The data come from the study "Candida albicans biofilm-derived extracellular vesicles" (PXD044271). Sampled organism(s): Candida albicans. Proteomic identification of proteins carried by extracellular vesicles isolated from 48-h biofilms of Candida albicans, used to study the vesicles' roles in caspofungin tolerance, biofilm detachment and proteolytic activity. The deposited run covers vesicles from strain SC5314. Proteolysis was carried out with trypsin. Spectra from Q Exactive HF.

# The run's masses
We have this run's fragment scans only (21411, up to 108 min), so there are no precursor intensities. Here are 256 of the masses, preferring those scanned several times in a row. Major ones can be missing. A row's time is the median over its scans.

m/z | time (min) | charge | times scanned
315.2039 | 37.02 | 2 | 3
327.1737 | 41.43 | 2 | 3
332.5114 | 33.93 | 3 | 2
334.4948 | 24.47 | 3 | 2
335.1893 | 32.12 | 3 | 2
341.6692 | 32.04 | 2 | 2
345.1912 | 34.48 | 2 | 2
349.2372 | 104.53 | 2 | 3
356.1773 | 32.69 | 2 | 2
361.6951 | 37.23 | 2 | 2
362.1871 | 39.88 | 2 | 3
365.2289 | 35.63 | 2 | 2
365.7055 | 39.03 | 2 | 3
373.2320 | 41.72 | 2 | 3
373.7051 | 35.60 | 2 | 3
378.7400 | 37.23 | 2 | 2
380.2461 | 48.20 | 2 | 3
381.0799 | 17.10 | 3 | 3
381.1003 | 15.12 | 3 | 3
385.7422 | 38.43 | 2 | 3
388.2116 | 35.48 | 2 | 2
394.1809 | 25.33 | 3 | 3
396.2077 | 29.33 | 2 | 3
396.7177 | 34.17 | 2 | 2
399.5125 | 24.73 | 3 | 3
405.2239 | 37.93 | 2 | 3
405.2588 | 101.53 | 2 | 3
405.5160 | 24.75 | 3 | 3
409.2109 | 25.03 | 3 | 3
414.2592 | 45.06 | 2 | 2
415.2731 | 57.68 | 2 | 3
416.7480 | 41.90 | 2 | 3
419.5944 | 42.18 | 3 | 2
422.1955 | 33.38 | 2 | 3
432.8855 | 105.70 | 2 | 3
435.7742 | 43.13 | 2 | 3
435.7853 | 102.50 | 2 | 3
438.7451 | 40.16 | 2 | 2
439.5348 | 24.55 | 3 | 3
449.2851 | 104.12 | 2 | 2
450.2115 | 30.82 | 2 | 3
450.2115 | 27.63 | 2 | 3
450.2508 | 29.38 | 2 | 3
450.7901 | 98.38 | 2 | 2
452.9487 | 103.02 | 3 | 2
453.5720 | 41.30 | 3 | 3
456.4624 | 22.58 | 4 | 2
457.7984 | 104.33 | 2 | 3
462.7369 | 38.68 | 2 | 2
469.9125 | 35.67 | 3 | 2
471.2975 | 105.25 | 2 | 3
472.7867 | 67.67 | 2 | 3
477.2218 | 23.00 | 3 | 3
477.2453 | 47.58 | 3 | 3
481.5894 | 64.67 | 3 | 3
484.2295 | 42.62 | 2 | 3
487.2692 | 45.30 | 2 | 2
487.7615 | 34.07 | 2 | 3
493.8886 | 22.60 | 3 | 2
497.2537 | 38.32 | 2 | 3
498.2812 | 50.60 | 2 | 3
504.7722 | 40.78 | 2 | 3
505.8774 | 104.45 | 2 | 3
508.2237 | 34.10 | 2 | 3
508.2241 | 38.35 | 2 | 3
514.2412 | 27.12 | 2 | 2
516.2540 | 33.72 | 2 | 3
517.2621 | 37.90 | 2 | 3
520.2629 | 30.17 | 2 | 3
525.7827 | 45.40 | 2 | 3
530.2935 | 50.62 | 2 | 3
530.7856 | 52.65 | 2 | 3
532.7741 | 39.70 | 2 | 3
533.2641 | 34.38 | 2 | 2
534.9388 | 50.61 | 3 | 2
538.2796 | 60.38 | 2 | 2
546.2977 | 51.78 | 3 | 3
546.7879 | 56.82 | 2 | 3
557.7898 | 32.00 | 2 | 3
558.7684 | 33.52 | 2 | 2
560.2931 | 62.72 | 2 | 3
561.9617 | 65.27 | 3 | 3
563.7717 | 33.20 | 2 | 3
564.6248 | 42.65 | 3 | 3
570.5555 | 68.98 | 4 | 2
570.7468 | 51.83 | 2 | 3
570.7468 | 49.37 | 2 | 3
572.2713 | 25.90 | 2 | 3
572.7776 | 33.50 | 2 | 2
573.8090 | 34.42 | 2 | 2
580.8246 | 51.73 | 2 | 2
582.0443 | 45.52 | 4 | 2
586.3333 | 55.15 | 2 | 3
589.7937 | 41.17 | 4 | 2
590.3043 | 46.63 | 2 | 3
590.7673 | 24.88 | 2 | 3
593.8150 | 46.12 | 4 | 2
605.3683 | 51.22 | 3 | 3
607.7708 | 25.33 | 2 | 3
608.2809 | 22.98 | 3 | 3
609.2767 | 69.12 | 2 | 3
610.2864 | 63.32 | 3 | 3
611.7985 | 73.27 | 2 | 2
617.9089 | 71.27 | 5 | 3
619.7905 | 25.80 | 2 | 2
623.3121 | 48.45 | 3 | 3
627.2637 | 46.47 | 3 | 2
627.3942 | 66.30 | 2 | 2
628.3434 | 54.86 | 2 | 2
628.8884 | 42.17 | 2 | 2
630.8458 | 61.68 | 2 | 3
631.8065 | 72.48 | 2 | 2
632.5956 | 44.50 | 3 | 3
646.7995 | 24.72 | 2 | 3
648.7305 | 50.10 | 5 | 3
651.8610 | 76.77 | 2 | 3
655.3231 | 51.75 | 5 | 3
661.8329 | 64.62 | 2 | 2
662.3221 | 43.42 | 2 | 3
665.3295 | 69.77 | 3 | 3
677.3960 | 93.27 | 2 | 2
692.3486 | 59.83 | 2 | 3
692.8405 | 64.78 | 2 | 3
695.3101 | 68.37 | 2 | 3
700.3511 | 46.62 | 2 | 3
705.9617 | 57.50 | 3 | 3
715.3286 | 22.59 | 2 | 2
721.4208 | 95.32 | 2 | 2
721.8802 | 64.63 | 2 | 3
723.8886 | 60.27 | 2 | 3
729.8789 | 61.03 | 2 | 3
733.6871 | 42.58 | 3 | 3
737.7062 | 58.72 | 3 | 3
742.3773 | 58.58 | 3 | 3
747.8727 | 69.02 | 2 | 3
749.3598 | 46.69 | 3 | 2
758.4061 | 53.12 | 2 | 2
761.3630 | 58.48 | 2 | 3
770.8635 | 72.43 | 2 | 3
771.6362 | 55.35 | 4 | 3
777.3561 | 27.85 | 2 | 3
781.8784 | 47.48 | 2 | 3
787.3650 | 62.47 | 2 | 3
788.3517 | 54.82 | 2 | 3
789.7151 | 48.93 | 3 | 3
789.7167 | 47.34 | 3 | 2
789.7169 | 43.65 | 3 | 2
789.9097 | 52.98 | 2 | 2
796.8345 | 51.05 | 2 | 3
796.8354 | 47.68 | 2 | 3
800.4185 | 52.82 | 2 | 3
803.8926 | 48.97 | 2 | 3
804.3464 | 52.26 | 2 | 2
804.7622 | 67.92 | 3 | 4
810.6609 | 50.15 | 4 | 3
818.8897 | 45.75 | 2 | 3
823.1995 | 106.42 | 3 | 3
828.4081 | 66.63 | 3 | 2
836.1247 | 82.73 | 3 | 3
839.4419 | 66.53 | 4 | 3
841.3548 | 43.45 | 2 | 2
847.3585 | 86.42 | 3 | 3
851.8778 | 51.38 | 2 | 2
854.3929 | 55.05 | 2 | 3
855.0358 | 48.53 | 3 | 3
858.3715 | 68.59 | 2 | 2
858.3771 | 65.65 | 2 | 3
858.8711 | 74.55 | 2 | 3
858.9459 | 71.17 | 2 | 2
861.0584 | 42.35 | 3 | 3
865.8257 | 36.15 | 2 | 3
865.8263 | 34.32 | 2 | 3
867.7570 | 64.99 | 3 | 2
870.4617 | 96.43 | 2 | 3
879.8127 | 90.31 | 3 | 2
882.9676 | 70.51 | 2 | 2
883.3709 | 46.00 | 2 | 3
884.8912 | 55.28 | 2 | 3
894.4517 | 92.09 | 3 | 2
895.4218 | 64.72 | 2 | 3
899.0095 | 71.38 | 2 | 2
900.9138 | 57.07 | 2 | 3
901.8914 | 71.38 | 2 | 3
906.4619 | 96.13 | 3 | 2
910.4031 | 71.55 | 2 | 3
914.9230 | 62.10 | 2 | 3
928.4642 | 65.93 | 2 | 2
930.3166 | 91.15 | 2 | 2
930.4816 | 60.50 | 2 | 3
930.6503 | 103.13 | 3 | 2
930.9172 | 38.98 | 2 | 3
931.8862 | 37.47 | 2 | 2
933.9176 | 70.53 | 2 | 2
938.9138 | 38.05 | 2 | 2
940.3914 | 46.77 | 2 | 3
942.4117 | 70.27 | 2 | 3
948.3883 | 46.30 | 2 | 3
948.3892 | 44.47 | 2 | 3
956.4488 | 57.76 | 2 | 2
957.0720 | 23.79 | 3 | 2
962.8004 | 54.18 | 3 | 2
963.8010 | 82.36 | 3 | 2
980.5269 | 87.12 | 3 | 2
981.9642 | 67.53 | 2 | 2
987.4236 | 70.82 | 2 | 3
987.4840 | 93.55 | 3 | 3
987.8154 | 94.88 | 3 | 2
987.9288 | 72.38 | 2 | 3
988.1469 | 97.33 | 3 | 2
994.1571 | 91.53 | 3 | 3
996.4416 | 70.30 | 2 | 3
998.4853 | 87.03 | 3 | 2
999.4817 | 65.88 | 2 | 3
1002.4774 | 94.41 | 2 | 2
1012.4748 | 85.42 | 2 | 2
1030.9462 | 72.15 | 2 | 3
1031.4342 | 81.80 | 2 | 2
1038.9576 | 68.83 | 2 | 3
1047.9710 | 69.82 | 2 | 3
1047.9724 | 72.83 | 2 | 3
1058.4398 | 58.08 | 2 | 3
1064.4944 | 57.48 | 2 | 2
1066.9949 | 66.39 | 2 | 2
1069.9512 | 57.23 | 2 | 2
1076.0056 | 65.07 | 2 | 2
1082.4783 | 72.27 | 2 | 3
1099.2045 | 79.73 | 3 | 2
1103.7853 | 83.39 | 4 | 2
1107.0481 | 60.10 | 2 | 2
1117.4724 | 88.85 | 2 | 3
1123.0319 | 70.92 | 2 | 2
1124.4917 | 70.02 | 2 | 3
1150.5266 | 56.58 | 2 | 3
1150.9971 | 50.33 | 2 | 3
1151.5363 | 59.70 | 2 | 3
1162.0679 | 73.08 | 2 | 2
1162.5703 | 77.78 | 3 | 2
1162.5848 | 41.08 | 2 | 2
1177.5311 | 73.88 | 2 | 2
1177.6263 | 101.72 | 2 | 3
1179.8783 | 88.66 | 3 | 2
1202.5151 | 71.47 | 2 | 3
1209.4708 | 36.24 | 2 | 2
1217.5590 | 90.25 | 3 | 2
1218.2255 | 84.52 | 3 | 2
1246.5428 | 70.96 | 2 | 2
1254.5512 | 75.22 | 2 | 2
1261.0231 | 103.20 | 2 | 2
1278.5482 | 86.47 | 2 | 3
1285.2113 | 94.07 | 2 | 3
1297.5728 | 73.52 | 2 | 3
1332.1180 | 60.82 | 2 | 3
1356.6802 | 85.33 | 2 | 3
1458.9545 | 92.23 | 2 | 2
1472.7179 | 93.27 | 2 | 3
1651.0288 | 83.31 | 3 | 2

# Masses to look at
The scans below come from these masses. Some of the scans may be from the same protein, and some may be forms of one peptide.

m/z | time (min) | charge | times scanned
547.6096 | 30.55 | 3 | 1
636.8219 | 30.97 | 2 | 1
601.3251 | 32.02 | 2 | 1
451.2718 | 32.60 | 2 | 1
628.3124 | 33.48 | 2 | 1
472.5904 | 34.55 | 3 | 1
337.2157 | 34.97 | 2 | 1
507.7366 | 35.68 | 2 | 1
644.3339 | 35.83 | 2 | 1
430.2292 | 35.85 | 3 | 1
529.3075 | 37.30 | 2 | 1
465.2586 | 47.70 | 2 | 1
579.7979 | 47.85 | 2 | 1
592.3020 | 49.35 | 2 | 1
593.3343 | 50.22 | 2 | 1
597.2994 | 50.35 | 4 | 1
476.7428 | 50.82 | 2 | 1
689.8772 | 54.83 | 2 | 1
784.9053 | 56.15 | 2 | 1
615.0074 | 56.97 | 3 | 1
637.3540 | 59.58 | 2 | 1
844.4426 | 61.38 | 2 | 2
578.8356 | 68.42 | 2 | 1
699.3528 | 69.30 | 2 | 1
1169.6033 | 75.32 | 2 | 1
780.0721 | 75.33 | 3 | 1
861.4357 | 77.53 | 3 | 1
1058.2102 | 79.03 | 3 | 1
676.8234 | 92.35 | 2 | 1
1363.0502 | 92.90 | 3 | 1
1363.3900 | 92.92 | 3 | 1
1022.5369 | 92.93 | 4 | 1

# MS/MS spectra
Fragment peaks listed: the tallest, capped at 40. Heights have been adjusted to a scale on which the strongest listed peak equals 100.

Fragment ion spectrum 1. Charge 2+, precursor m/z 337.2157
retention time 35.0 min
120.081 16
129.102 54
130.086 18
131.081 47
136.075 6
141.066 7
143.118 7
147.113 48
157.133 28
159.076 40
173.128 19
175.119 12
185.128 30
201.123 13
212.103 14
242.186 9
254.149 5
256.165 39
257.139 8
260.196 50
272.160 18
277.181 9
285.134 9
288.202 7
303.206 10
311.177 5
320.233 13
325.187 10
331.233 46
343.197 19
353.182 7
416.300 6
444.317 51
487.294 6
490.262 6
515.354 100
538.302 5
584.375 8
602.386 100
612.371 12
Best hit: ASALALK (confidence 98%)
Source protein: dihydrolipoyllysine-residue succinyltransferase (KGD2, A0A1D8PTH3)
Assigned peaks: y1-H2O (129.102) | y1-NH3 (130.086) | a2 (131.081) | b2-H2O (141.066) | y1 (147.113) | int AL-CO (157.133) | b2 (159.076) | int AL (185.128) | b3-H2O (212.103) | y2-H2O (242.186) | int SAL-H2O (254.149) | int ALA (256.165) | y2 (260.196) | int SAL (272.160) | b4-H2O (325.187) | y3 (331.233) | b4 (343.197) | y4 (444.317) | y5 (515.354) | y6-H2O (584.375) | y6 (602.386)

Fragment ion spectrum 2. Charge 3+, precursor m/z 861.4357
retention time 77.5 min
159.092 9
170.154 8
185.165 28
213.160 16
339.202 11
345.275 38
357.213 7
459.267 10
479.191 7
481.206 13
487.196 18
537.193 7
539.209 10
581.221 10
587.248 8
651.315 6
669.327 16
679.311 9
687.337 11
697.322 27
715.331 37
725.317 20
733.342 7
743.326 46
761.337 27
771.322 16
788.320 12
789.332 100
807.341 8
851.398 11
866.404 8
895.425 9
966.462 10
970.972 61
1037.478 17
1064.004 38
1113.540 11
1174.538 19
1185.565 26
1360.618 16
Best hit: VLGSVGEPIAAEVWHWYNDNIGR (confidence 90%)
Source protein: Acetyl-coenzyme A synthetase 1 (ACS1, O94049)
Assigned peaks: W immonium (159.092) | a2 (185.165) | b2 (213.160) | b4-H2O (339.202) | b4 (357.213) | y4 (459.267) | y7 (851.398) | y16²⁺ (970.972) | y8 (1037.478) | y18²⁺ (1064.004) | y19²⁺ (1113.540) | y9 (1174.538) | y21²⁺ (1185.565) | y10 (1360.618)

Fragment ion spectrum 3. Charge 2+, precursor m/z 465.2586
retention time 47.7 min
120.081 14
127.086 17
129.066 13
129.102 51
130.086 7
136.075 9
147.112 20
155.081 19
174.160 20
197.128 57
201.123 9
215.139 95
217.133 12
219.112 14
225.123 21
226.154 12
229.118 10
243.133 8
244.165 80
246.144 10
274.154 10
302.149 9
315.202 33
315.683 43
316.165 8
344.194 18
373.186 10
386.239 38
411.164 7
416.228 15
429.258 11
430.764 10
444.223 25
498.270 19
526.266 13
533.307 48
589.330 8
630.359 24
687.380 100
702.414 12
Best hit: EIGPFAAPK (confidence 99%)
Source protein: Acetyl-coenzyme A synthetase 1 (ACS1, O94049)
Assigned peaks: F immonium (120.081) | int GP-CO (127.086) | y1-H2O (129.102) | y1-NH3 (130.086) | y1 (147.112) | int GP (155.081) | a2 (215.139) | int FA (219.112) | b2-H2O (225.123) | y2-H2O (226.154) | b2 (243.133) | y2 (244.165) | int GPF (302.149) | y3 (315.202) | y6²⁺ (315.683) | int PFA (316.165) | y7²⁺ (344.194) | int GPFA (373.186) | y4 (386.239) | b5-H2O (526.266) | y5 (533.307) | y6 (630.359) | y7 (687.380)

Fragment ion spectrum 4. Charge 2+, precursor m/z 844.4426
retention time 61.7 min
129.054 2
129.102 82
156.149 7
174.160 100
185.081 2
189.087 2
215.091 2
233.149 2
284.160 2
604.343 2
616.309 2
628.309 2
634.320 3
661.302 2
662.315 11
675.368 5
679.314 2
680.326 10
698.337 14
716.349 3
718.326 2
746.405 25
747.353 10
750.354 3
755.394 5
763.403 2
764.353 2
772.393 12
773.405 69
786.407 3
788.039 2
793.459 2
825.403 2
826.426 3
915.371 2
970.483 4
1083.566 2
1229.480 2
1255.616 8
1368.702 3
Best hit: KVLAGEEDQLGDISTL (confidence 90%)
Source protein: Acetyl-coenzyme A synthetase 1 (ACS1, O94049)
Assigned peaks: y2 (233.149) | b12²⁺ (628.309) | b8-NH3 (825.403) | b9 (970.483) | b10 (1083.566) | b12 (1255.616) | b13 (1368.702)

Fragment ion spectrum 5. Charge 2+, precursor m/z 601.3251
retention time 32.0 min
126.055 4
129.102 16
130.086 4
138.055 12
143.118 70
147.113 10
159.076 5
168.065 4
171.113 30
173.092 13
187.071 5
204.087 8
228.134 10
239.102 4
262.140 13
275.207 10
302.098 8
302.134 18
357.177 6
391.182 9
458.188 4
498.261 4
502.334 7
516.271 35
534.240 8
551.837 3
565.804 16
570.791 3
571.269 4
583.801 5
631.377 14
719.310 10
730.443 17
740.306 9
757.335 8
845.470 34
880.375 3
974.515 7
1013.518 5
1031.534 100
Best hit: AVGEDVENIKK (confidence 99%)
Source protein: Acetyl-coenzyme A synthetase 1 (ACS1, O94049)
Assigned peaks: y1-H2O (129.102) | y1-NH3 (130.086) | a2 (143.118) | y1 (147.113) | int GE-CO (159.076) | b2 (171.113) | int GE (187.071) | b3 (228.134) | y2 (275.207) | int GED (302.098) | b4 (357.177) | int DVEN (458.188) | y4 (502.334) | y9²⁺ (516.271) | y10²⁺ (565.804) | b6 (571.269) | y5 (631.377) | y6 (730.443) | y7 (845.470) | y8 (974.515) | y9-H2O (1013.518) | y9 (1031.534)

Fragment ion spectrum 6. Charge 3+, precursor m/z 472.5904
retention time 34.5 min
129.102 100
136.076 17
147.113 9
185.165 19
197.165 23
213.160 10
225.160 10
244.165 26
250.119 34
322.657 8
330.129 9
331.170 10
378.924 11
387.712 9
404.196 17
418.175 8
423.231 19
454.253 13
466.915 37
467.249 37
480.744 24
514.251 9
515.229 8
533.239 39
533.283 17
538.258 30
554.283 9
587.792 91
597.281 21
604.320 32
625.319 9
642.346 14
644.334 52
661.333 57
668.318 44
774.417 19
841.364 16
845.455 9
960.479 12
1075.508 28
Best hit: KIVDDALKEC[+57.0215]PK (confidence 99%)
Source protein: Acetyl-coenzyme A synthetase 1 (ACS1, O94049)
Assigned peaks: y1-H2O (129.102) | y1 (147.113) | int IV-CO (185.165) | int IV (213.160) | b2-NH3 (225.160) | y2 (244.165) | y5-NH3²⁺ (322.657) | int VDD (330.129) | y5²⁺ (331.170) | y6²⁺ (387.712) | y3 (404.196) | int KEC[+57.0215] (418.175) | y7²⁺ (423.231) | precursor-NH3³⁺ (466.915) | precursor-NH3³⁺ M+1 (467.249) | y8²⁺ (480.744) | y4-H2O (515.229) | y4 (533.239) | y9²⁺ (538.258) | b5-NH3 (554.283) | y10²⁺ (587.792) | b6-NH3 (625.319) | b6 (642.346) | y11²⁺ (644.334) | y5 (661.333) | y6 (774.417) | y7 (845.455) | y8 (960.479) | y9 (1075.508)

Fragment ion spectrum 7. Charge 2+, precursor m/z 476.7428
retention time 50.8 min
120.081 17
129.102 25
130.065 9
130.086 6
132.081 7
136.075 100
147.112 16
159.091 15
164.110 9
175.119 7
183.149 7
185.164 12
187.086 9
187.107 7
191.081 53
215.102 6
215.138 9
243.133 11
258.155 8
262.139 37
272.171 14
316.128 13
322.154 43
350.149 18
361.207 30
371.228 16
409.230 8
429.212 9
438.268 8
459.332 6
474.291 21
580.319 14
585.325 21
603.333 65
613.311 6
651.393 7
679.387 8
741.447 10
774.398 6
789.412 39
Best hit: YWEIVDK (confidence 99%)
Source protein: Acetyl-coenzyme A synthetase 1 (ACS1, O94049)
Assigned peaks: y1-H2O (129.102) | y1-NH3 (130.086) | Y immonium (136.075) | y1 (147.112) | W immonium (159.091) | int VD-CO (187.107) | int VD (215.102) | int EI-CO (215.138) | int EI (243.133) | y2 (262.139) | int WE (316.128) | a2 (322.154) | b2 (350.149) | y3 (361.207) | int WEI (429.212) | y4 (474.291) | y5-H2O (585.325) | y5 (603.333) | y6 (789.412)

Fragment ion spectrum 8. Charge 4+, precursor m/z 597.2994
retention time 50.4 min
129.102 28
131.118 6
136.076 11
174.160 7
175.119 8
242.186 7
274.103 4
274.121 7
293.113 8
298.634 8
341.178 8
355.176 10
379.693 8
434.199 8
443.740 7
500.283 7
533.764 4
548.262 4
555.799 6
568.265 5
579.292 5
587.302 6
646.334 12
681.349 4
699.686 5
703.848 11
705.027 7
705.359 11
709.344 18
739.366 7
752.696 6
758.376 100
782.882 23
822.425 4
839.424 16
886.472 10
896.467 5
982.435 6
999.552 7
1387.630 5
Best hit: IC[+57.0215]ANHLISADYELKPNIGSDR (confidence 99%)
Source protein: Ran GTPase-binding protein (YRB1, A0A1D8PRQ3)
Assigned peaks: Y immonium (136.076) | y1 (175.119) | int LK (242.186) | int SAD (274.103) | b2 (274.121) | int YE (293.113) | b5²⁺ (298.634) | b6²⁺ (355.176) | y7²⁺ (379.693) | y4 (434.199) | y8²⁺ (443.740) | y9²⁺ (500.283) | b10²⁺ (548.262) | y10-H2O²⁺ (555.799) | y11²⁺ (646.334) | y18³⁺ (681.349) | b19³⁺ (699.686) | y12²⁺ (703.848) | y19³⁺ (705.027) | y19³⁺ M+1 (705.359) | b6 (709.344) | y13²⁺ (739.366) | y7 (758.376) | y14²⁺ (782.882) | b7 (822.425) | y15²⁺ (839.424) | y8 (886.472) | y9 (999.552) | b12 (1387.630)

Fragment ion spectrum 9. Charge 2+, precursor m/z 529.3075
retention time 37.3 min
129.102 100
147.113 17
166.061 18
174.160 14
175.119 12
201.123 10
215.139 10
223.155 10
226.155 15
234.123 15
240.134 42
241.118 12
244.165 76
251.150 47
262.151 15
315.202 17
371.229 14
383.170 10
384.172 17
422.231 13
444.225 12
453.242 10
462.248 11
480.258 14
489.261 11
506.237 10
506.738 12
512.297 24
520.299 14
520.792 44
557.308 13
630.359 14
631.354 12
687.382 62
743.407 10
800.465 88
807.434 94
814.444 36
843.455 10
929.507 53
Relative to scan 3, this peptide measures about 128.10 Da heavier. Shared peaks include scan 3's y1, y2, y3, y6 and y7. Moved by the same mass: scan 3's b2 to 371.229 (b3 here).
Best hit: KEIGPFAAPK (confidence 99%)
Source protein: Acetyl-coenzyme A synthetase 1 (ACS1, O94049)
Assigned peaks: y1-H2O (129.102) | y1 (147.113) | y2-H2O (226.155) | b2-H2O (240.134) | b2-NH3 (241.118) | y2 (244.165) | y3 (315.202) | b3 (371.229) | precursor-H2O²⁺ (520.299) | precursor-NH3²⁺ (520.792) | y6 (630.359) | y7 (687.382) | b7 (743.407) | y8 (800.465) | b8 (814.444) | y9 (929.507)

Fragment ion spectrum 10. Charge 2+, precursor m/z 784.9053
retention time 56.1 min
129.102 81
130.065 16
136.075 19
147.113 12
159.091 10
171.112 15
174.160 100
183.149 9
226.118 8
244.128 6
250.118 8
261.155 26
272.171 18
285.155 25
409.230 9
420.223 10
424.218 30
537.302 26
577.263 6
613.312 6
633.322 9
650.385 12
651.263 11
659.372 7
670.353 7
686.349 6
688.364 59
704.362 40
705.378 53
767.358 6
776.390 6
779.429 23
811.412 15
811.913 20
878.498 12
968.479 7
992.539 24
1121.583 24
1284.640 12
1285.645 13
Best hit: LGNYENVEILYNK (confidence 99%)
Source protein: ATP synthase subunit gamma (ATP3, A0A1D8PRY3)
Assigned peaks: y1-H2O (129.102) | Y immonium (136.075) | y1 (147.113) | b2 (171.112) | y2-NH3 (244.128) | y2 (261.155) | b3 (285.155) | y3 (424.218) | y4 (537.302) | b5 (577.263) | y5 (650.385) | precursor-NH3²⁺ (776.390) | y6 (779.429) | y7 (878.498) | y8 (992.539) | y9 (1121.583) | y10 (1284.640) | y10 M+1 (1285.645)

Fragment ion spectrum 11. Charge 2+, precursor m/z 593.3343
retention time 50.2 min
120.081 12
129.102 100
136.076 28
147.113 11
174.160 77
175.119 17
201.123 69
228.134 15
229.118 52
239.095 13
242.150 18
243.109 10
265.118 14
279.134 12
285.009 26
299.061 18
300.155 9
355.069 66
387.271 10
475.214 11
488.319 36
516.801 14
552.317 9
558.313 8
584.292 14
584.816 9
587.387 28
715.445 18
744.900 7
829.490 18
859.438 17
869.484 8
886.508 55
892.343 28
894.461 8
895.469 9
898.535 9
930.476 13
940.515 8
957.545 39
Best hit: DLAGNQVTIVR (confidence 99%)
Source protein: proline--tRNA ligase (CAALFM_C703660CA, Q59R20)
Assigned peaks: y1 (175.119) | a2 (201.123) | int QV (228.134) | b2 (229.118) | int LAG (242.150) | int NQ (243.109) | b3 (300.155) | y3 (387.271) | y4 (488.319) | precursor-NH3²⁺ (584.816) | y5 (587.387) | y6 (715.445) | y7 (829.490) | y8-NH3 (869.484) | y8 (886.508) | b9-H2O (894.461) | b9-H2O M+1 (895.469) | y9-NH3 (940.515) | y9 (957.545)

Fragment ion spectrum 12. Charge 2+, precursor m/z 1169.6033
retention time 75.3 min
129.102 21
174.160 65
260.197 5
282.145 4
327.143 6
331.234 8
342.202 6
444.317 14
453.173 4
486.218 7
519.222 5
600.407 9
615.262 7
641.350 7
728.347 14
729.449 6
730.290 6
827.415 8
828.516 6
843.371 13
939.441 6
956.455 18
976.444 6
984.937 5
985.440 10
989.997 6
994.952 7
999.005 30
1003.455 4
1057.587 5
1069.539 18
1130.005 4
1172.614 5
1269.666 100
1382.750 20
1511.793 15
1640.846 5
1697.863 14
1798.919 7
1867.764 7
Best hit: ILDPTTGEELPDNDVEGVLAIK (confidence 99%)
Source protein: Acetyl-coenzyme A synthetase 1 (ACS1, O94049)
Assigned peaks: y1-H2O (129.102) | y2 (260.197) | y3 (331.234) | b3 (342.202) | y4 (444.317) | int PTTGE (486.218) | y6 (600.407) | int PTTGEE (615.262) | b6 (641.350) | y7 (729.449) | b8 (827.415) | y8 (828.516) | b9 (956.455) | y19-H2O²⁺ (989.997) | y19²⁺ (999.005) | y10 (1057.587) | b10 (1069.539) | y11 (1172.614) | y12 (1269.666) | y13 (1382.750) | y14 (1511.793) | y15 (1640.846) | y16 (1697.863) | y17 (1798.919)

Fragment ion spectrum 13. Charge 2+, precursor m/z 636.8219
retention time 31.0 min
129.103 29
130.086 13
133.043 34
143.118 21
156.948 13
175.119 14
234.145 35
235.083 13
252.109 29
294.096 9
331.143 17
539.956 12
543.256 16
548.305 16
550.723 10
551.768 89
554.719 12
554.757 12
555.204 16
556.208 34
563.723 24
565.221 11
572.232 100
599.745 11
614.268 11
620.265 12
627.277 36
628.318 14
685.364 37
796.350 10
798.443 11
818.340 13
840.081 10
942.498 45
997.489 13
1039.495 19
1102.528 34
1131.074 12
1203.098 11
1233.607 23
Best hit: GLC[+57.0215]GSIHSQVSK (confidence 99%)
Source protein: ATP synthase subunit gamma (ATP3, A0A1D8PRY3)
Assigned peaks: y1-H2O (129.103) | y1-NH3 (130.086) | C(cam) immonium (133.043) | a2 (143.118) | y2 (234.145) | b3 (331.143) | y10-NH3²⁺ (543.256) | y5 (548.305) | y10²⁺ (551.768) | b11-H2O²⁺ (554.757) | y6 (685.364) | y7 (798.443) | y9 (942.498) | b10 (1039.495) | y10 (1102.528)

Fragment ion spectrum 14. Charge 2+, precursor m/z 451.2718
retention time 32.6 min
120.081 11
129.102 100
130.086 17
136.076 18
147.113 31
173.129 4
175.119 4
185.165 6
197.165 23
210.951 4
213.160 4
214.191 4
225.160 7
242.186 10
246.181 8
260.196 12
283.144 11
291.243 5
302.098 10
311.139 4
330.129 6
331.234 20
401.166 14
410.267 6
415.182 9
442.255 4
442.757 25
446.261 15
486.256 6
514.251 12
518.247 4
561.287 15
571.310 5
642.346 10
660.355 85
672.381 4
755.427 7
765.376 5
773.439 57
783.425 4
Against scan 6, this peptide measures about 514.22 Da lighter. The peaks in common include that scan's b6 and y1. Shifted by that mass: that scan's y6 to 260.196 (y2 here), y7 to 331.234 (y3 here), y8 to 446.261 (y4 here), y9 to 561.287 (y5 here).
Best hit: KIVDDALK (confidence 99%)
Source protein: Acetyl-coenzyme A synthetase 1 (ACS1, O94049)
Assigned peaks: y1-H2O (129.102) | y1-NH3 (130.086) | y1 (147.113) | int IV-CO (185.165) | int IV (213.160) | a2 (214.191) | b2-NH3 (225.160) | b2 (242.186) | y2 (260.196) | int DDA (302.098) | int VDD (330.129) | y3 (331.234) | int VDDA (401.166) | int DDAL (415.182) | precursor-NH3²⁺ (442.757) | y4 (446.261) | y5 (561.287) | b5 (571.310) | b6 (642.346) | y6 (660.355) | b7 (755.427) | y7 (773.439)

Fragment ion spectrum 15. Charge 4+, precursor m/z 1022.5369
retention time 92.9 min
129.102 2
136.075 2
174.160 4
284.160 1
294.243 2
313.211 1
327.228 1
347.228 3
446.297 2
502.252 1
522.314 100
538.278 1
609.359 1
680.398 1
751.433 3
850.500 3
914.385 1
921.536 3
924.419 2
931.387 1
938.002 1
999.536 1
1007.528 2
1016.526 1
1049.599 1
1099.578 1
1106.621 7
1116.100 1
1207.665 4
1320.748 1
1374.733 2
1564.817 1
Best hit: LSTAEIEAALIEHPIVGESAVVGYADELTGQAVAAYVSLK via the M+2 peak (confidence 90%)
Source protein: Acetyl-coenzyme A synthetase 1 (ACS1, O94049)
Assigned peaks: y1-H2O (129.102) | Y immonium (136.075) | b3-H2O (284.160) | y3 (347.228) | y4 (446.297) | b5 (502.252) | y5 (609.359) | y6 (680.398) | y7 (751.433) | y8 (850.500) | y9 (921.536) | b10 (999.536) | b20-H2O²⁺ (1007.528) | b20²⁺ (1016.526) | y10 (1049.599) | y11 (1106.621) | y12 (1207.665) | y13 (1320.748) | y15 (1564.817)

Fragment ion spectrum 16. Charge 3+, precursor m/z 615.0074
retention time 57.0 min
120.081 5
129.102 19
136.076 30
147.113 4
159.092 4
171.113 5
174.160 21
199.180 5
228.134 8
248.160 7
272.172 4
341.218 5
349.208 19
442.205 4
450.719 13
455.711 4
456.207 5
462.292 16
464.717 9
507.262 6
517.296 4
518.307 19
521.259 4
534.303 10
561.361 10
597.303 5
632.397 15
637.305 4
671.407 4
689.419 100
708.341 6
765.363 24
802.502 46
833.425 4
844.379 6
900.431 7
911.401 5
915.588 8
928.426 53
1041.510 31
Best hit: GVQHNTAGYLLGAVLTTK (confidence 99%)
Source protein: Acetyl-coenzyme A synthetase 1 (ACS1, O94049)
Assigned peaks: a2 (129.102) | Y immonium (136.076) | y1 (147.113) | int LG (171.113) | int VQ (228.134) | y2 (248.160) | int LGAV (341.218) | y3 (349.208) | b9-H2O²⁺ (455.711) | b9-NH3²⁺ (456.207) | y4 (462.292) | b9²⁺ (464.717) | b10²⁺ (521.259) | y5 (561.361) | b12-H2O²⁺ (597.303) | y6 (632.397) | b6 (637.305) | y7-H2O (671.407) | y7 (689.419) | b7 (708.341) | b8 (765.363) | y8 (802.502) | a9 (900.431) | b9-NH3 (911.401) | y9 (915.588) | b9 (928.426) | b10 (1041.510)

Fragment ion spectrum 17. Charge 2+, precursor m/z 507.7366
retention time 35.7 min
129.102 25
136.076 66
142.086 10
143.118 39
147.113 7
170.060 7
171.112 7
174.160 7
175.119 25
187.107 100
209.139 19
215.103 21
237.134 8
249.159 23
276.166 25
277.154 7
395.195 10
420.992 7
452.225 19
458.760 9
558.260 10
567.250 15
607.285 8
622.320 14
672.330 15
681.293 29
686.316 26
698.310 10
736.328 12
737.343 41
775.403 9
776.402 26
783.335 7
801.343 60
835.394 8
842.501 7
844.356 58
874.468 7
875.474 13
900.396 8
Best hit: GIYNDYNR (confidence 90%)
Source protein: Acetyl-coenzyme A synthetase 1 (ACS1, O94049)
Assigned peaks: Y immonium (136.076) | a2 (143.118) | b2 (171.112) | y1 (175.119) | y3 (452.225) | y4 (567.250) | y5 (681.293) | y6 (844.356)

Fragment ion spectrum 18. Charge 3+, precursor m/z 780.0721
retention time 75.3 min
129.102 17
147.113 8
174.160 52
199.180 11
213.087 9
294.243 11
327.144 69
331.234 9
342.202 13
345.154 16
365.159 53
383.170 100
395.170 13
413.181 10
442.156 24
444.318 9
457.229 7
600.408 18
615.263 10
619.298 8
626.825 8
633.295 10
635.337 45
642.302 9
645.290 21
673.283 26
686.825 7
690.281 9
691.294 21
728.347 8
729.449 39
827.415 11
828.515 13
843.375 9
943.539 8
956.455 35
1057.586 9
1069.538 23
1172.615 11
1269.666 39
The same neutral mass as scan 12, in a different charge state and at about the same time. Shared peaks include that scan's y3, y4, y6, y7, y8, y10, y11 and y12.
Best hit: ILDPTTGEELPDNDVEGVLAIK (confidence 99%)
Source protein: Acetyl-coenzyme A synthetase 1 (ACS1, O94049)
Assigned peaks: y1-H2O (129.102) | y1 (147.113) | a2 (199.180) | y3 (331.234) | b3 (342.202) | int PDND (442.156) | y4 (444.318) | y6 (600.408) | int PTTGEE (615.263) | y12-NH3²⁺ (626.825) | y12²⁺ (635.337) | y7 (729.449) | b8 (827.415) | y8 (828.515) | y9 (943.539) | b9 (956.455) | y10 (1057.586) | b10 (1069.538) | y11 (1172.615) | y12 (1269.666)

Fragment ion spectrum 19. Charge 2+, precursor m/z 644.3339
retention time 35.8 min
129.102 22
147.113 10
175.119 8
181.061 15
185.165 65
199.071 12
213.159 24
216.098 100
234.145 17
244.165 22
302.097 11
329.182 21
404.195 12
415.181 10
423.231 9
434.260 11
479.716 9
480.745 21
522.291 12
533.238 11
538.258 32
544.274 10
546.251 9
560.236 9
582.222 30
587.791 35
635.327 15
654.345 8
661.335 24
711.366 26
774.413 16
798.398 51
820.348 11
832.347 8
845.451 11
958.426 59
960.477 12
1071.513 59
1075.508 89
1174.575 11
Against scan 6, the neutral mass is about 128.10 Da lighter. Shared peaks include that scan's y6, y7, y7²⁺, y8, y8²⁺, y9, y9²⁺ and y10²⁺.
Best hit: IVDDALKEC[+57.0215]PK (confidence 99%)
Source protein: Acetyl-coenzyme A synthetase 1 (ACS1, O94049)
Assigned peaks: y1-H2O (129.102) | y1 (147.113) | a2 (185.165) | b2 (213.159) | y2 (244.165) | int DDA (302.097) | y3 (404.195) | int DDAL (415.181) | y7²⁺ (423.231) | y8²⁺ (480.745) | y4 (533.238) | y9²⁺ (538.258) | y10²⁺ (587.791) | precursor-H2O²⁺ (635.327) | y5 (661.335) | y6 (774.413) | y7 (845.451) | y8 (960.477) | y9 (1075.508) | y10 (1174.575)

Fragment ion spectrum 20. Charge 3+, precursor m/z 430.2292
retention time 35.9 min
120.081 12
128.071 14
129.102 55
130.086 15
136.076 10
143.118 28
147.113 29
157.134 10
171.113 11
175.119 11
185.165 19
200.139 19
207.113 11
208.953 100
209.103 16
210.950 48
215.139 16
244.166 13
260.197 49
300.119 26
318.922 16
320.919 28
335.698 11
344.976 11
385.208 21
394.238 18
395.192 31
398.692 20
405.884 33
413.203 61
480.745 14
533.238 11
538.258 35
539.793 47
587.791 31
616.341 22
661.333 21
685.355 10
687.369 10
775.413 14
Best hit: IVDDALKEC[+57.0215]PK via the M+1 peak (confidence 90%)
Source protein: Acetyl-coenzyme A synthetase 1 (ACS1, O94049)
Assigned peaks: y1-H2O (129.102) | y1-NH3 (130.086) | y1 (147.113) | a2 (185.165) | y2 (244.166) | y8²⁺ (480.745) | y4 (533.238) | y9²⁺ (538.258) | y10²⁺ (587.791) | y5 (661.333)

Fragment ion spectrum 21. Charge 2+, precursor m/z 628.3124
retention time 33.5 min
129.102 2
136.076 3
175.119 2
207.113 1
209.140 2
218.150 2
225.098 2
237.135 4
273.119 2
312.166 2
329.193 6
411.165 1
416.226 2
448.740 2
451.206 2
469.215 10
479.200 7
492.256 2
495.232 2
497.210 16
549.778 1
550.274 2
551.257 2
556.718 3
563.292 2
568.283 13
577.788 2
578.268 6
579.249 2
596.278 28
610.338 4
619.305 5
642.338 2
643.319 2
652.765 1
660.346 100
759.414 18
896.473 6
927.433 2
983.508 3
Best hit: TGNSHVPFSPGR (confidence 99%)
Source protein: Acetyl-coenzyme A synthetase 1 (ACS1, O94049)
Assigned peaks: y1 (175.119) | int HV-CO (209.140) | int SH (225.098) | int HV (237.135) | b3 (273.119) | y3-NH3 (312.166) | y3 (329.193) | y4 (416.226) | y8²⁺ (448.740) | a5 (469.215) | b5-H2O (479.200) | y9²⁺ (492.256) | b5 (497.210) | y5 (563.292) | a6 (568.283) | y11²⁺ (577.788) | b6-H2O (578.268) | b6-NH3 (579.249) | b6 (596.278) | precursor-H2O²⁺ (619.305) | y6-H2O (642.338) | y6-NH3 (643.319) | y6 (660.346) | y7 (759.414) | y8 (896.473) | b9 (927.433) | y9 (983.508)

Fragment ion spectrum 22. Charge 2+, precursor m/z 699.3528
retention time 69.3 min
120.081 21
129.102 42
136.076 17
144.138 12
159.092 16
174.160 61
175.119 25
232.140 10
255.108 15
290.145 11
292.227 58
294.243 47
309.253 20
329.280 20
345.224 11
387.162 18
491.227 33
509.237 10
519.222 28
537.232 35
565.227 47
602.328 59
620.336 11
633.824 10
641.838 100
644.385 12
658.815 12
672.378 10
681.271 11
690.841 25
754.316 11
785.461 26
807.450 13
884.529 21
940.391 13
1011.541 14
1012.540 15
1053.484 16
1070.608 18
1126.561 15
Best hit: DRDGFYWILGR (confidence 99%)
Source protein: Acetyl-coenzyme A synthetase 1 (ACS1, O94049)
Assigned peaks: F immonium (120.081) | Y immonium (136.076) | W immonium (159.092) | y1 (175.119) | y2 (232.140) | b2-NH3 (255.108) | y3 (345.224) | b3 (387.162) | y10²⁺ (641.838) | y5 (644.385) | precursor-NH3²⁺ (690.841) | b6 (754.316) | y6 (807.450) | b7 (940.391) | y8 (1011.541) | y8 M+1 (1012.540) | b8 (1053.484) | y9 (1126.561)

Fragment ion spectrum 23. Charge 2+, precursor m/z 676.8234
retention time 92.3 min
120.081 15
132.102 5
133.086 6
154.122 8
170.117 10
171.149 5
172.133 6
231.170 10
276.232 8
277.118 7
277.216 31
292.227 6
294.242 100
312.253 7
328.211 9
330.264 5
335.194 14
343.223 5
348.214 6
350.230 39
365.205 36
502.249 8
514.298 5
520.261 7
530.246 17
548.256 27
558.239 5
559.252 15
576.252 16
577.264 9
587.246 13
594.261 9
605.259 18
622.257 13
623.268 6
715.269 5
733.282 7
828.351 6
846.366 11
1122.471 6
Best hit: none found

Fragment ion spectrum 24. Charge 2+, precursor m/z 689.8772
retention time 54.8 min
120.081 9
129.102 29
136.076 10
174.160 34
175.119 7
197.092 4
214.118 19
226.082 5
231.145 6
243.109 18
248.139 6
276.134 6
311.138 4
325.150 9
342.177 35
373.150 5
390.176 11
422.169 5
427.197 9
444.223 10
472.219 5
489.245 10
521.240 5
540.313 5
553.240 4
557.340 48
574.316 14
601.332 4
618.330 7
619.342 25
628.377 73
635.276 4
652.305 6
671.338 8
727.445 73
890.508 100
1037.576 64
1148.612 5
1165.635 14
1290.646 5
Best hit: VNQFYVAPTALR (confidence 99%)
Source protein: Acetyl-coenzyme A synthetase 1 (ACS1, O94049)
Assigned peaks: F immonium (120.081) | Y immonium (136.076) | y1 (175.119) | b2-NH3 (197.092) | b2 (214.118) | int NQ (243.109) | int QF-CO (248.139) | int QF (276.134) | int FY (311.138) | b3-NH3 (325.150) | b3 (342.177) | int NQF (390.176) | b4-NH3 (472.219) | b4 (489.245) | y5-NH3 (540.313) | int NQFY (553.240) | y5 (557.340) | y10-H2O²⁺ (574.316) | y6 (628.377) | b5-NH3 (635.276) | b5 (652.305) | y7 (727.445) | y8 (890.508) | y9 (1037.576) | y10-NH3 (1148.612) | y10 (1165.635)

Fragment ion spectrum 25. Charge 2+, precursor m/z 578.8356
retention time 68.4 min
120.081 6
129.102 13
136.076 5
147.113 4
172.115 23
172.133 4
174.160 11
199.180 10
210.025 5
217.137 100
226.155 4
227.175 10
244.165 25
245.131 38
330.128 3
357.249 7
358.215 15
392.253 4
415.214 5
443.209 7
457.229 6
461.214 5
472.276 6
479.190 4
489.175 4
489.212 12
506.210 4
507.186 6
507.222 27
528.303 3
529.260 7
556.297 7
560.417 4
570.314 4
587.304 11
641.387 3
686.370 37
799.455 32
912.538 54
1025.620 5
Best hit: MILLVDDLPK (confidence 99%)
Source protein: Acetyl-coenzyme A synthetase 1 (ACS1, O94049)
Assigned peaks: y1-H2O (129.102) | y1 (147.113) | int IL-CO (199.180) | a2 (217.137) | y2-H2O (226.155) | int IL (227.175) | y2 (244.165) | b2 (245.131) | int VDD (330.128) | y3 (357.249) | b3 (358.215) | int LVDD (443.209) | y4 (472.276) | y5 (587.304) | y6 (686.370) | y7 (799.455) | y8 (912.538) | y9 (1025.620)

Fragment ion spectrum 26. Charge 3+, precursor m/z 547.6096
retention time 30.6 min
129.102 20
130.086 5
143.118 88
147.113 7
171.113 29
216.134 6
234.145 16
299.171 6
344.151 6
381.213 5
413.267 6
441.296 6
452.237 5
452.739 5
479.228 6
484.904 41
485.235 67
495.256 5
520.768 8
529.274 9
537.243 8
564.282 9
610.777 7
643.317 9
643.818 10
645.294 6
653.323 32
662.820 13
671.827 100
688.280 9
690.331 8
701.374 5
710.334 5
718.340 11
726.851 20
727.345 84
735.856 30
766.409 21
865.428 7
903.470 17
Best hit: GIQGGTSHHLGTNFSK (confidence 99%)
Source protein: proline--tRNA ligase (CAALFM_C703660CA, Q59R20)
Assigned peaks: y1-H2O (129.102) | y1-NH3 (130.086) | a2 (143.118) | y1 (147.113) | b2 (171.113) | y2-H2O (216.134) | y2 (234.145) | b3 (299.171) | y3 (381.213) | y8²⁺ (452.237) | y8²⁺ M+1 (452.739) | y4 (495.256) | y9²⁺ (520.768) | y10²⁺ (564.282) | y12²⁺ (643.317) | y12²⁺ M+1 (643.818) | y6 (653.323) | y13-H2O²⁺ (662.820) | y13²⁺ (671.827) | y14-H2O²⁺ (726.851) | y14-NH3²⁺ (727.345) | y14²⁺ (735.856) | y7 (766.409) | y8 (903.470)

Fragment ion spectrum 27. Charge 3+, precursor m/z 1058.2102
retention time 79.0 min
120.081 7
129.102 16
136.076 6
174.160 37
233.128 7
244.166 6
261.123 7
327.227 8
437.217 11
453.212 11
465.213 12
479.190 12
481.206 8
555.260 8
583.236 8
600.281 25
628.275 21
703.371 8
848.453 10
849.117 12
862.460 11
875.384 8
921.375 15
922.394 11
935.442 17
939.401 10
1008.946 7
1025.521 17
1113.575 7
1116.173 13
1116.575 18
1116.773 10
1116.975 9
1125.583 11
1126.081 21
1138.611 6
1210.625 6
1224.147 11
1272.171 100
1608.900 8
Best hit: YGPYFPPVPVNSEDPLFLLYTSGSTGKPK via the M+2 peak (confidence 90%)
Source protein: Acetyl-coenzyme A synthetase 1 (ACS1, O94049)
Assigned peaks: F immonium (120.081) | y1-H2O (129.102) | Y immonium (136.076) | y2 (244.166) | a4 (453.212) | int GPYF (465.213) | b4 (481.206) | a5 (600.281) | b5 (628.275) | y9 (862.460) | y10 (1025.521) | y21-H2O²⁺ (1116.575) | y21²⁺ (1125.583) | y21²⁺ M+1 (1126.081) | y11 (1138.611) | y24²⁺ (1272.171) | y15 (1608.900)

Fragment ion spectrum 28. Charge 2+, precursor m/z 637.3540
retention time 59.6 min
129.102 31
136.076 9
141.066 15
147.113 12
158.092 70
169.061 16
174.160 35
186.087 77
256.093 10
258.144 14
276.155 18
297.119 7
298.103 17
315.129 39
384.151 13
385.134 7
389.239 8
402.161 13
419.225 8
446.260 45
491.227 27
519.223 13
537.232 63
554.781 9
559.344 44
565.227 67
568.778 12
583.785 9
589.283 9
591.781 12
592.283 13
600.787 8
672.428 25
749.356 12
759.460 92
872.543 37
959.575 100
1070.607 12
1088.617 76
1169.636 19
Best hit: NAESLSILGIEK (confidence 99%)
Source protein: dihydrolipoyllysine-residue succinyltransferase (KGD2, A0A1D8PTH3)
Assigned peaks: y1-H2O (129.102) | y1 (147.113) | a2 (158.092) | b2-NH3 (169.061) | b2 (186.087) | y2-H2O (258.144) | y2 (276.155) | b3-H2O (297.119) | b3-NH3 (298.103) | b3 (315.129) | b4-H2O (384.151) | b4-NH3 (385.134) | y3 (389.239) | b4 (402.161) | y4 (446.260) | y5 (559.344) | y6 (672.428) | y7 (759.460) | y8 (872.543) | y9 (959.575) | y10-H2O (1070.607) | y10 (1088.617)

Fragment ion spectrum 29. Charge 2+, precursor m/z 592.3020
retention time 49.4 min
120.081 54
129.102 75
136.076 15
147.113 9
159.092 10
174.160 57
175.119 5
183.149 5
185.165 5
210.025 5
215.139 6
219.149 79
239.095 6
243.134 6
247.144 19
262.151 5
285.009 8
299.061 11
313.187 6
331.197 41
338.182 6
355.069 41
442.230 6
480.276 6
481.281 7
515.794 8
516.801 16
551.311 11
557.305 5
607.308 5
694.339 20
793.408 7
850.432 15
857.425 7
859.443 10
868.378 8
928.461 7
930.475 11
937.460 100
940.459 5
Best hit: FVSGVSFEPSK (confidence 99%)
Source protein: ATP synthase subunit gamma (ATP3, A0A1D8PRY3)
Assigned peaks: F immonium (120.081) | y1-H2O (129.102) | y1 (147.113) | a2 (219.149) | b2 (247.144) | y3-H2O (313.187) | y3 (331.197) | y4-H2O (442.230) | y5 (607.308) | y6 (694.339) | y7 (793.408) | y8 (850.432) | y9 (937.460)

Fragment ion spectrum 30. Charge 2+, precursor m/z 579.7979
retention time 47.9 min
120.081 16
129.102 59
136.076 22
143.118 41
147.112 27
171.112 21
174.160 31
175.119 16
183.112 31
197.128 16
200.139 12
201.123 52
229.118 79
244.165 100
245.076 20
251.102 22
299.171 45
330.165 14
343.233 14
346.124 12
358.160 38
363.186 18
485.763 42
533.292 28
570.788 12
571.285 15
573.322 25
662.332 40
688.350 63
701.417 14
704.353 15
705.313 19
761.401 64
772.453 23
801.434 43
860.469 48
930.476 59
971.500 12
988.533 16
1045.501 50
Best hit: LDELDTEVPK (confidence 99%)
Source protein: proline--tRNA ligase (CAALFM_C703660CA, Q59R20)
Assigned peaks: y1-H2O (129.102) | y1 (147.112) | int VP (197.128) | a2 (201.123) | b2 (229.118) | y2 (244.165) | int DE (245.076) | a3 (330.165) | y3 (343.233) | int DTE (346.124) | b3 (358.160) | precursor-H2O²⁺ (570.788) | precursor-NH3²⁺ (571.285) | y5 (573.322) | y6 (688.350) | y7 (801.434) | y8 (930.476) | y9 (1045.501)

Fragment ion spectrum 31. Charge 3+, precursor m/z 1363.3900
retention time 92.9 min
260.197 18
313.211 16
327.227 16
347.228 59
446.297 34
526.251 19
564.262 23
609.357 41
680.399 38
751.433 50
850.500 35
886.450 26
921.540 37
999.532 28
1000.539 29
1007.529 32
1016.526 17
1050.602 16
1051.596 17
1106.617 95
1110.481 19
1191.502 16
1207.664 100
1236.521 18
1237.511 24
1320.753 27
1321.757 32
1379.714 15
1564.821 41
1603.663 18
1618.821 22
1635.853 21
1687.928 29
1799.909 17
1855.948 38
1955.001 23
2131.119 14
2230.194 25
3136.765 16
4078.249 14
Best hit: LSTAEIEAALIEHPIVGESAVVGYADELTGQAVAAYVSLK via the M+3 peak (confidence 90%)
Source protein: Acetyl-coenzyme A synthetase 1 (ACS1, O94049)
Assigned peaks: y2 (260.197) | y3 (347.228) | y4 (446.297) | y5 (609.357) | y6 (680.399) | y7 (751.433) | y8 (850.500) | b9 (886.450) | y9 (921.540) | b10 (999.532) | b10 M+1 (1000.539) | b20-H2O²⁺ (1007.529) | b20²⁺ (1016.526) | y11 (1106.617) | y12 (1207.664) | y13 (1320.753) | y13 M+1 (1321.757) | y15 (1564.821) | y16-NH3 (1618.821) | y16 (1635.853) | b16 (1687.928) | y18 (1855.948) | y19 (1955.001) | b21 (2131.119) | b22 (2230.194)

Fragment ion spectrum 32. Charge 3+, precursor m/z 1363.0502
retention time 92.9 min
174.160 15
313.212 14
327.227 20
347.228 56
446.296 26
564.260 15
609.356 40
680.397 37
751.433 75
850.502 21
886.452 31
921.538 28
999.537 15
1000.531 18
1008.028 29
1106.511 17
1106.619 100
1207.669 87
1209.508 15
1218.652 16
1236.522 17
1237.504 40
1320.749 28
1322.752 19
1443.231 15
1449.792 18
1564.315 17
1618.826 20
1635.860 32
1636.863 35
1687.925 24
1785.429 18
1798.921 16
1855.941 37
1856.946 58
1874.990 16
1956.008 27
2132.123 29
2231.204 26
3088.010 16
Best hit: LSTAEIEAALIEHPIVGESAVVGYADELTGQAVAAYVSLK via the M+2 peak (confidence 90%)
Source protein: Acetyl-coenzyme A synthetase 1 (ACS1, O94049)
Assigned peaks: y3 (347.228) | y4 (446.296) | y5 (609.356) | y6 (680.397) | y7 (751.433) | y8 (850.502) | b9 (886.452) | y9 (921.538) | b10 (999.537) | y11 (1106.619) | y12 (1207.669) | y13 (1320.749) | y14 (1449.792) | y16-NH3 (1618.826) | y16 (1635.860) | y16 M+1 (1636.863) | b16 (1687.925) | y17 (1798.921) | y18 (1855.941) | y18 M+1 (1856.946)

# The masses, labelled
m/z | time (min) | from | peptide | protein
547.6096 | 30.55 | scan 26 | GIQGGTSHHLGTNFSK | proline--tRNA ligase (Q59R20)
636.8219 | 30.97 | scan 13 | GLC[+57.0215]GSIHSQVSK | ATP3
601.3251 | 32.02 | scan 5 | AVGEDVENIKK | ACS1
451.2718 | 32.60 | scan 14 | KIVDDALK | ACS1
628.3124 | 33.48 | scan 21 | TGNSHVPFSPGR | ACS1
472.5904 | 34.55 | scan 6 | KIVDDALKEC[+57.0215]PK | ACS1
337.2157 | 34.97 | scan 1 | ASALALK | KGD2
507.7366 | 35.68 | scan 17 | GIYNDYNR | ACS1
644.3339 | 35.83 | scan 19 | IVDDALKEC[+57.0215]PK | ACS1
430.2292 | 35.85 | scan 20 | IVDDALKEC[+57.0215]PK via the M+1 peak | ACS1
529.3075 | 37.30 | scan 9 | KEIGPFAAPK | ACS1
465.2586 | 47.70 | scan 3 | EIGPFAAPK | ACS1
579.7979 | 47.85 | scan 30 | LDELDTEVPK | proline--tRNA ligase (Q59R20)
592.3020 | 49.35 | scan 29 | FVSGVSFEPSK | ATP3
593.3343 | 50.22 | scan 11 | DLAGNQVTIVR | proline--tRNA ligase (Q59R20)
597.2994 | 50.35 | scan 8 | IC[+57.0215]ANHLISADYELKPNIGSDR | YRB1
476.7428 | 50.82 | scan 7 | YWEIVDK | ACS1
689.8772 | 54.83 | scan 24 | VNQFYVAPTALR | ACS1
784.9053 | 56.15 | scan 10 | LGNYENVEILYNK | ATP3
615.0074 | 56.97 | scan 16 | GVQHNTAGYLLGAVLTTK | ACS1
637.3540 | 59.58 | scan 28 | NAESLSILGIEK | KGD2
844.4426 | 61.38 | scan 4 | KVLAGEEDQLGDISTL | ACS1
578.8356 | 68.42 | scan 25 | MILLVDDLPK | ACS1
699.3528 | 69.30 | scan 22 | DRDGFYWILGR | ACS1
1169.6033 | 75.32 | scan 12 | ILDPTTGEELPDNDVEGVLAIK | ACS1
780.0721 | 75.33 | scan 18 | ILDPTTGEELPDNDVEGVLAIK | ACS1
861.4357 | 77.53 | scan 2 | VLGSVGEPIAAEVWHWYNDNIGR | ACS1
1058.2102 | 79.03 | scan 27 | YGPYFPPVPVNSEDPLFLLYTSGSTGKPK via the M+2 peak | ACS1
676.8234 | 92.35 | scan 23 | unassigned | -
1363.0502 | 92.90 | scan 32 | LSTAEIEAALIEHPIVGESAVVGYADELTGQAVAAYVSLK via the M+2 peak | ACS1
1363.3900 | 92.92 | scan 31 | LSTAEIEAALIEHPIVGESAVVGYADELTGQAVAAYVSLK via the M+3 peak | ACS1
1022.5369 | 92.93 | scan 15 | LSTAEIEAALIEHPIVGESAVVGYADELTGQAVAAYVSLK via the M+2 peak | ACS1

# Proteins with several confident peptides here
- Scans 1 and 28: 2 peptides of dihydrolipoyllysine-residue succinyltransferase (KGD2, A0A1D8PTH3). These scans cover residues 276-282 and 322-333 of its 441 residues.
- Scans 2, 3, 4, 5, 6, 7, 9, 12, 14, 15, 16, 17, 18, 19, 20, 21, 22, 24, 25, 27, 31 and 32: 18 peptides of Acetyl-coenzyme A synthetase 1 (ACS1, O94049). These scans cover residues 221-232, 242-253, 264-310, 362-368, 371-382, 402-424, 468-489, 498-505, 527-537, 549-588, 592-602, 610-629 and 642-657 of its 675 residues.
- Scans 10, 13 and 29: 3 peptides of ATP synthase subunit gamma (ATP3, A0A1D8PRY3). These scans cover residues 101-112 and 173-196 of its 294 residues.
- Scans 11, 26 and 30: 3 peptides of proline--tRNA ligase (CAALFM_C703660CA, Q59R20). These scans cover residues 409-424, 548-558 and 569-578 of its 691 residues.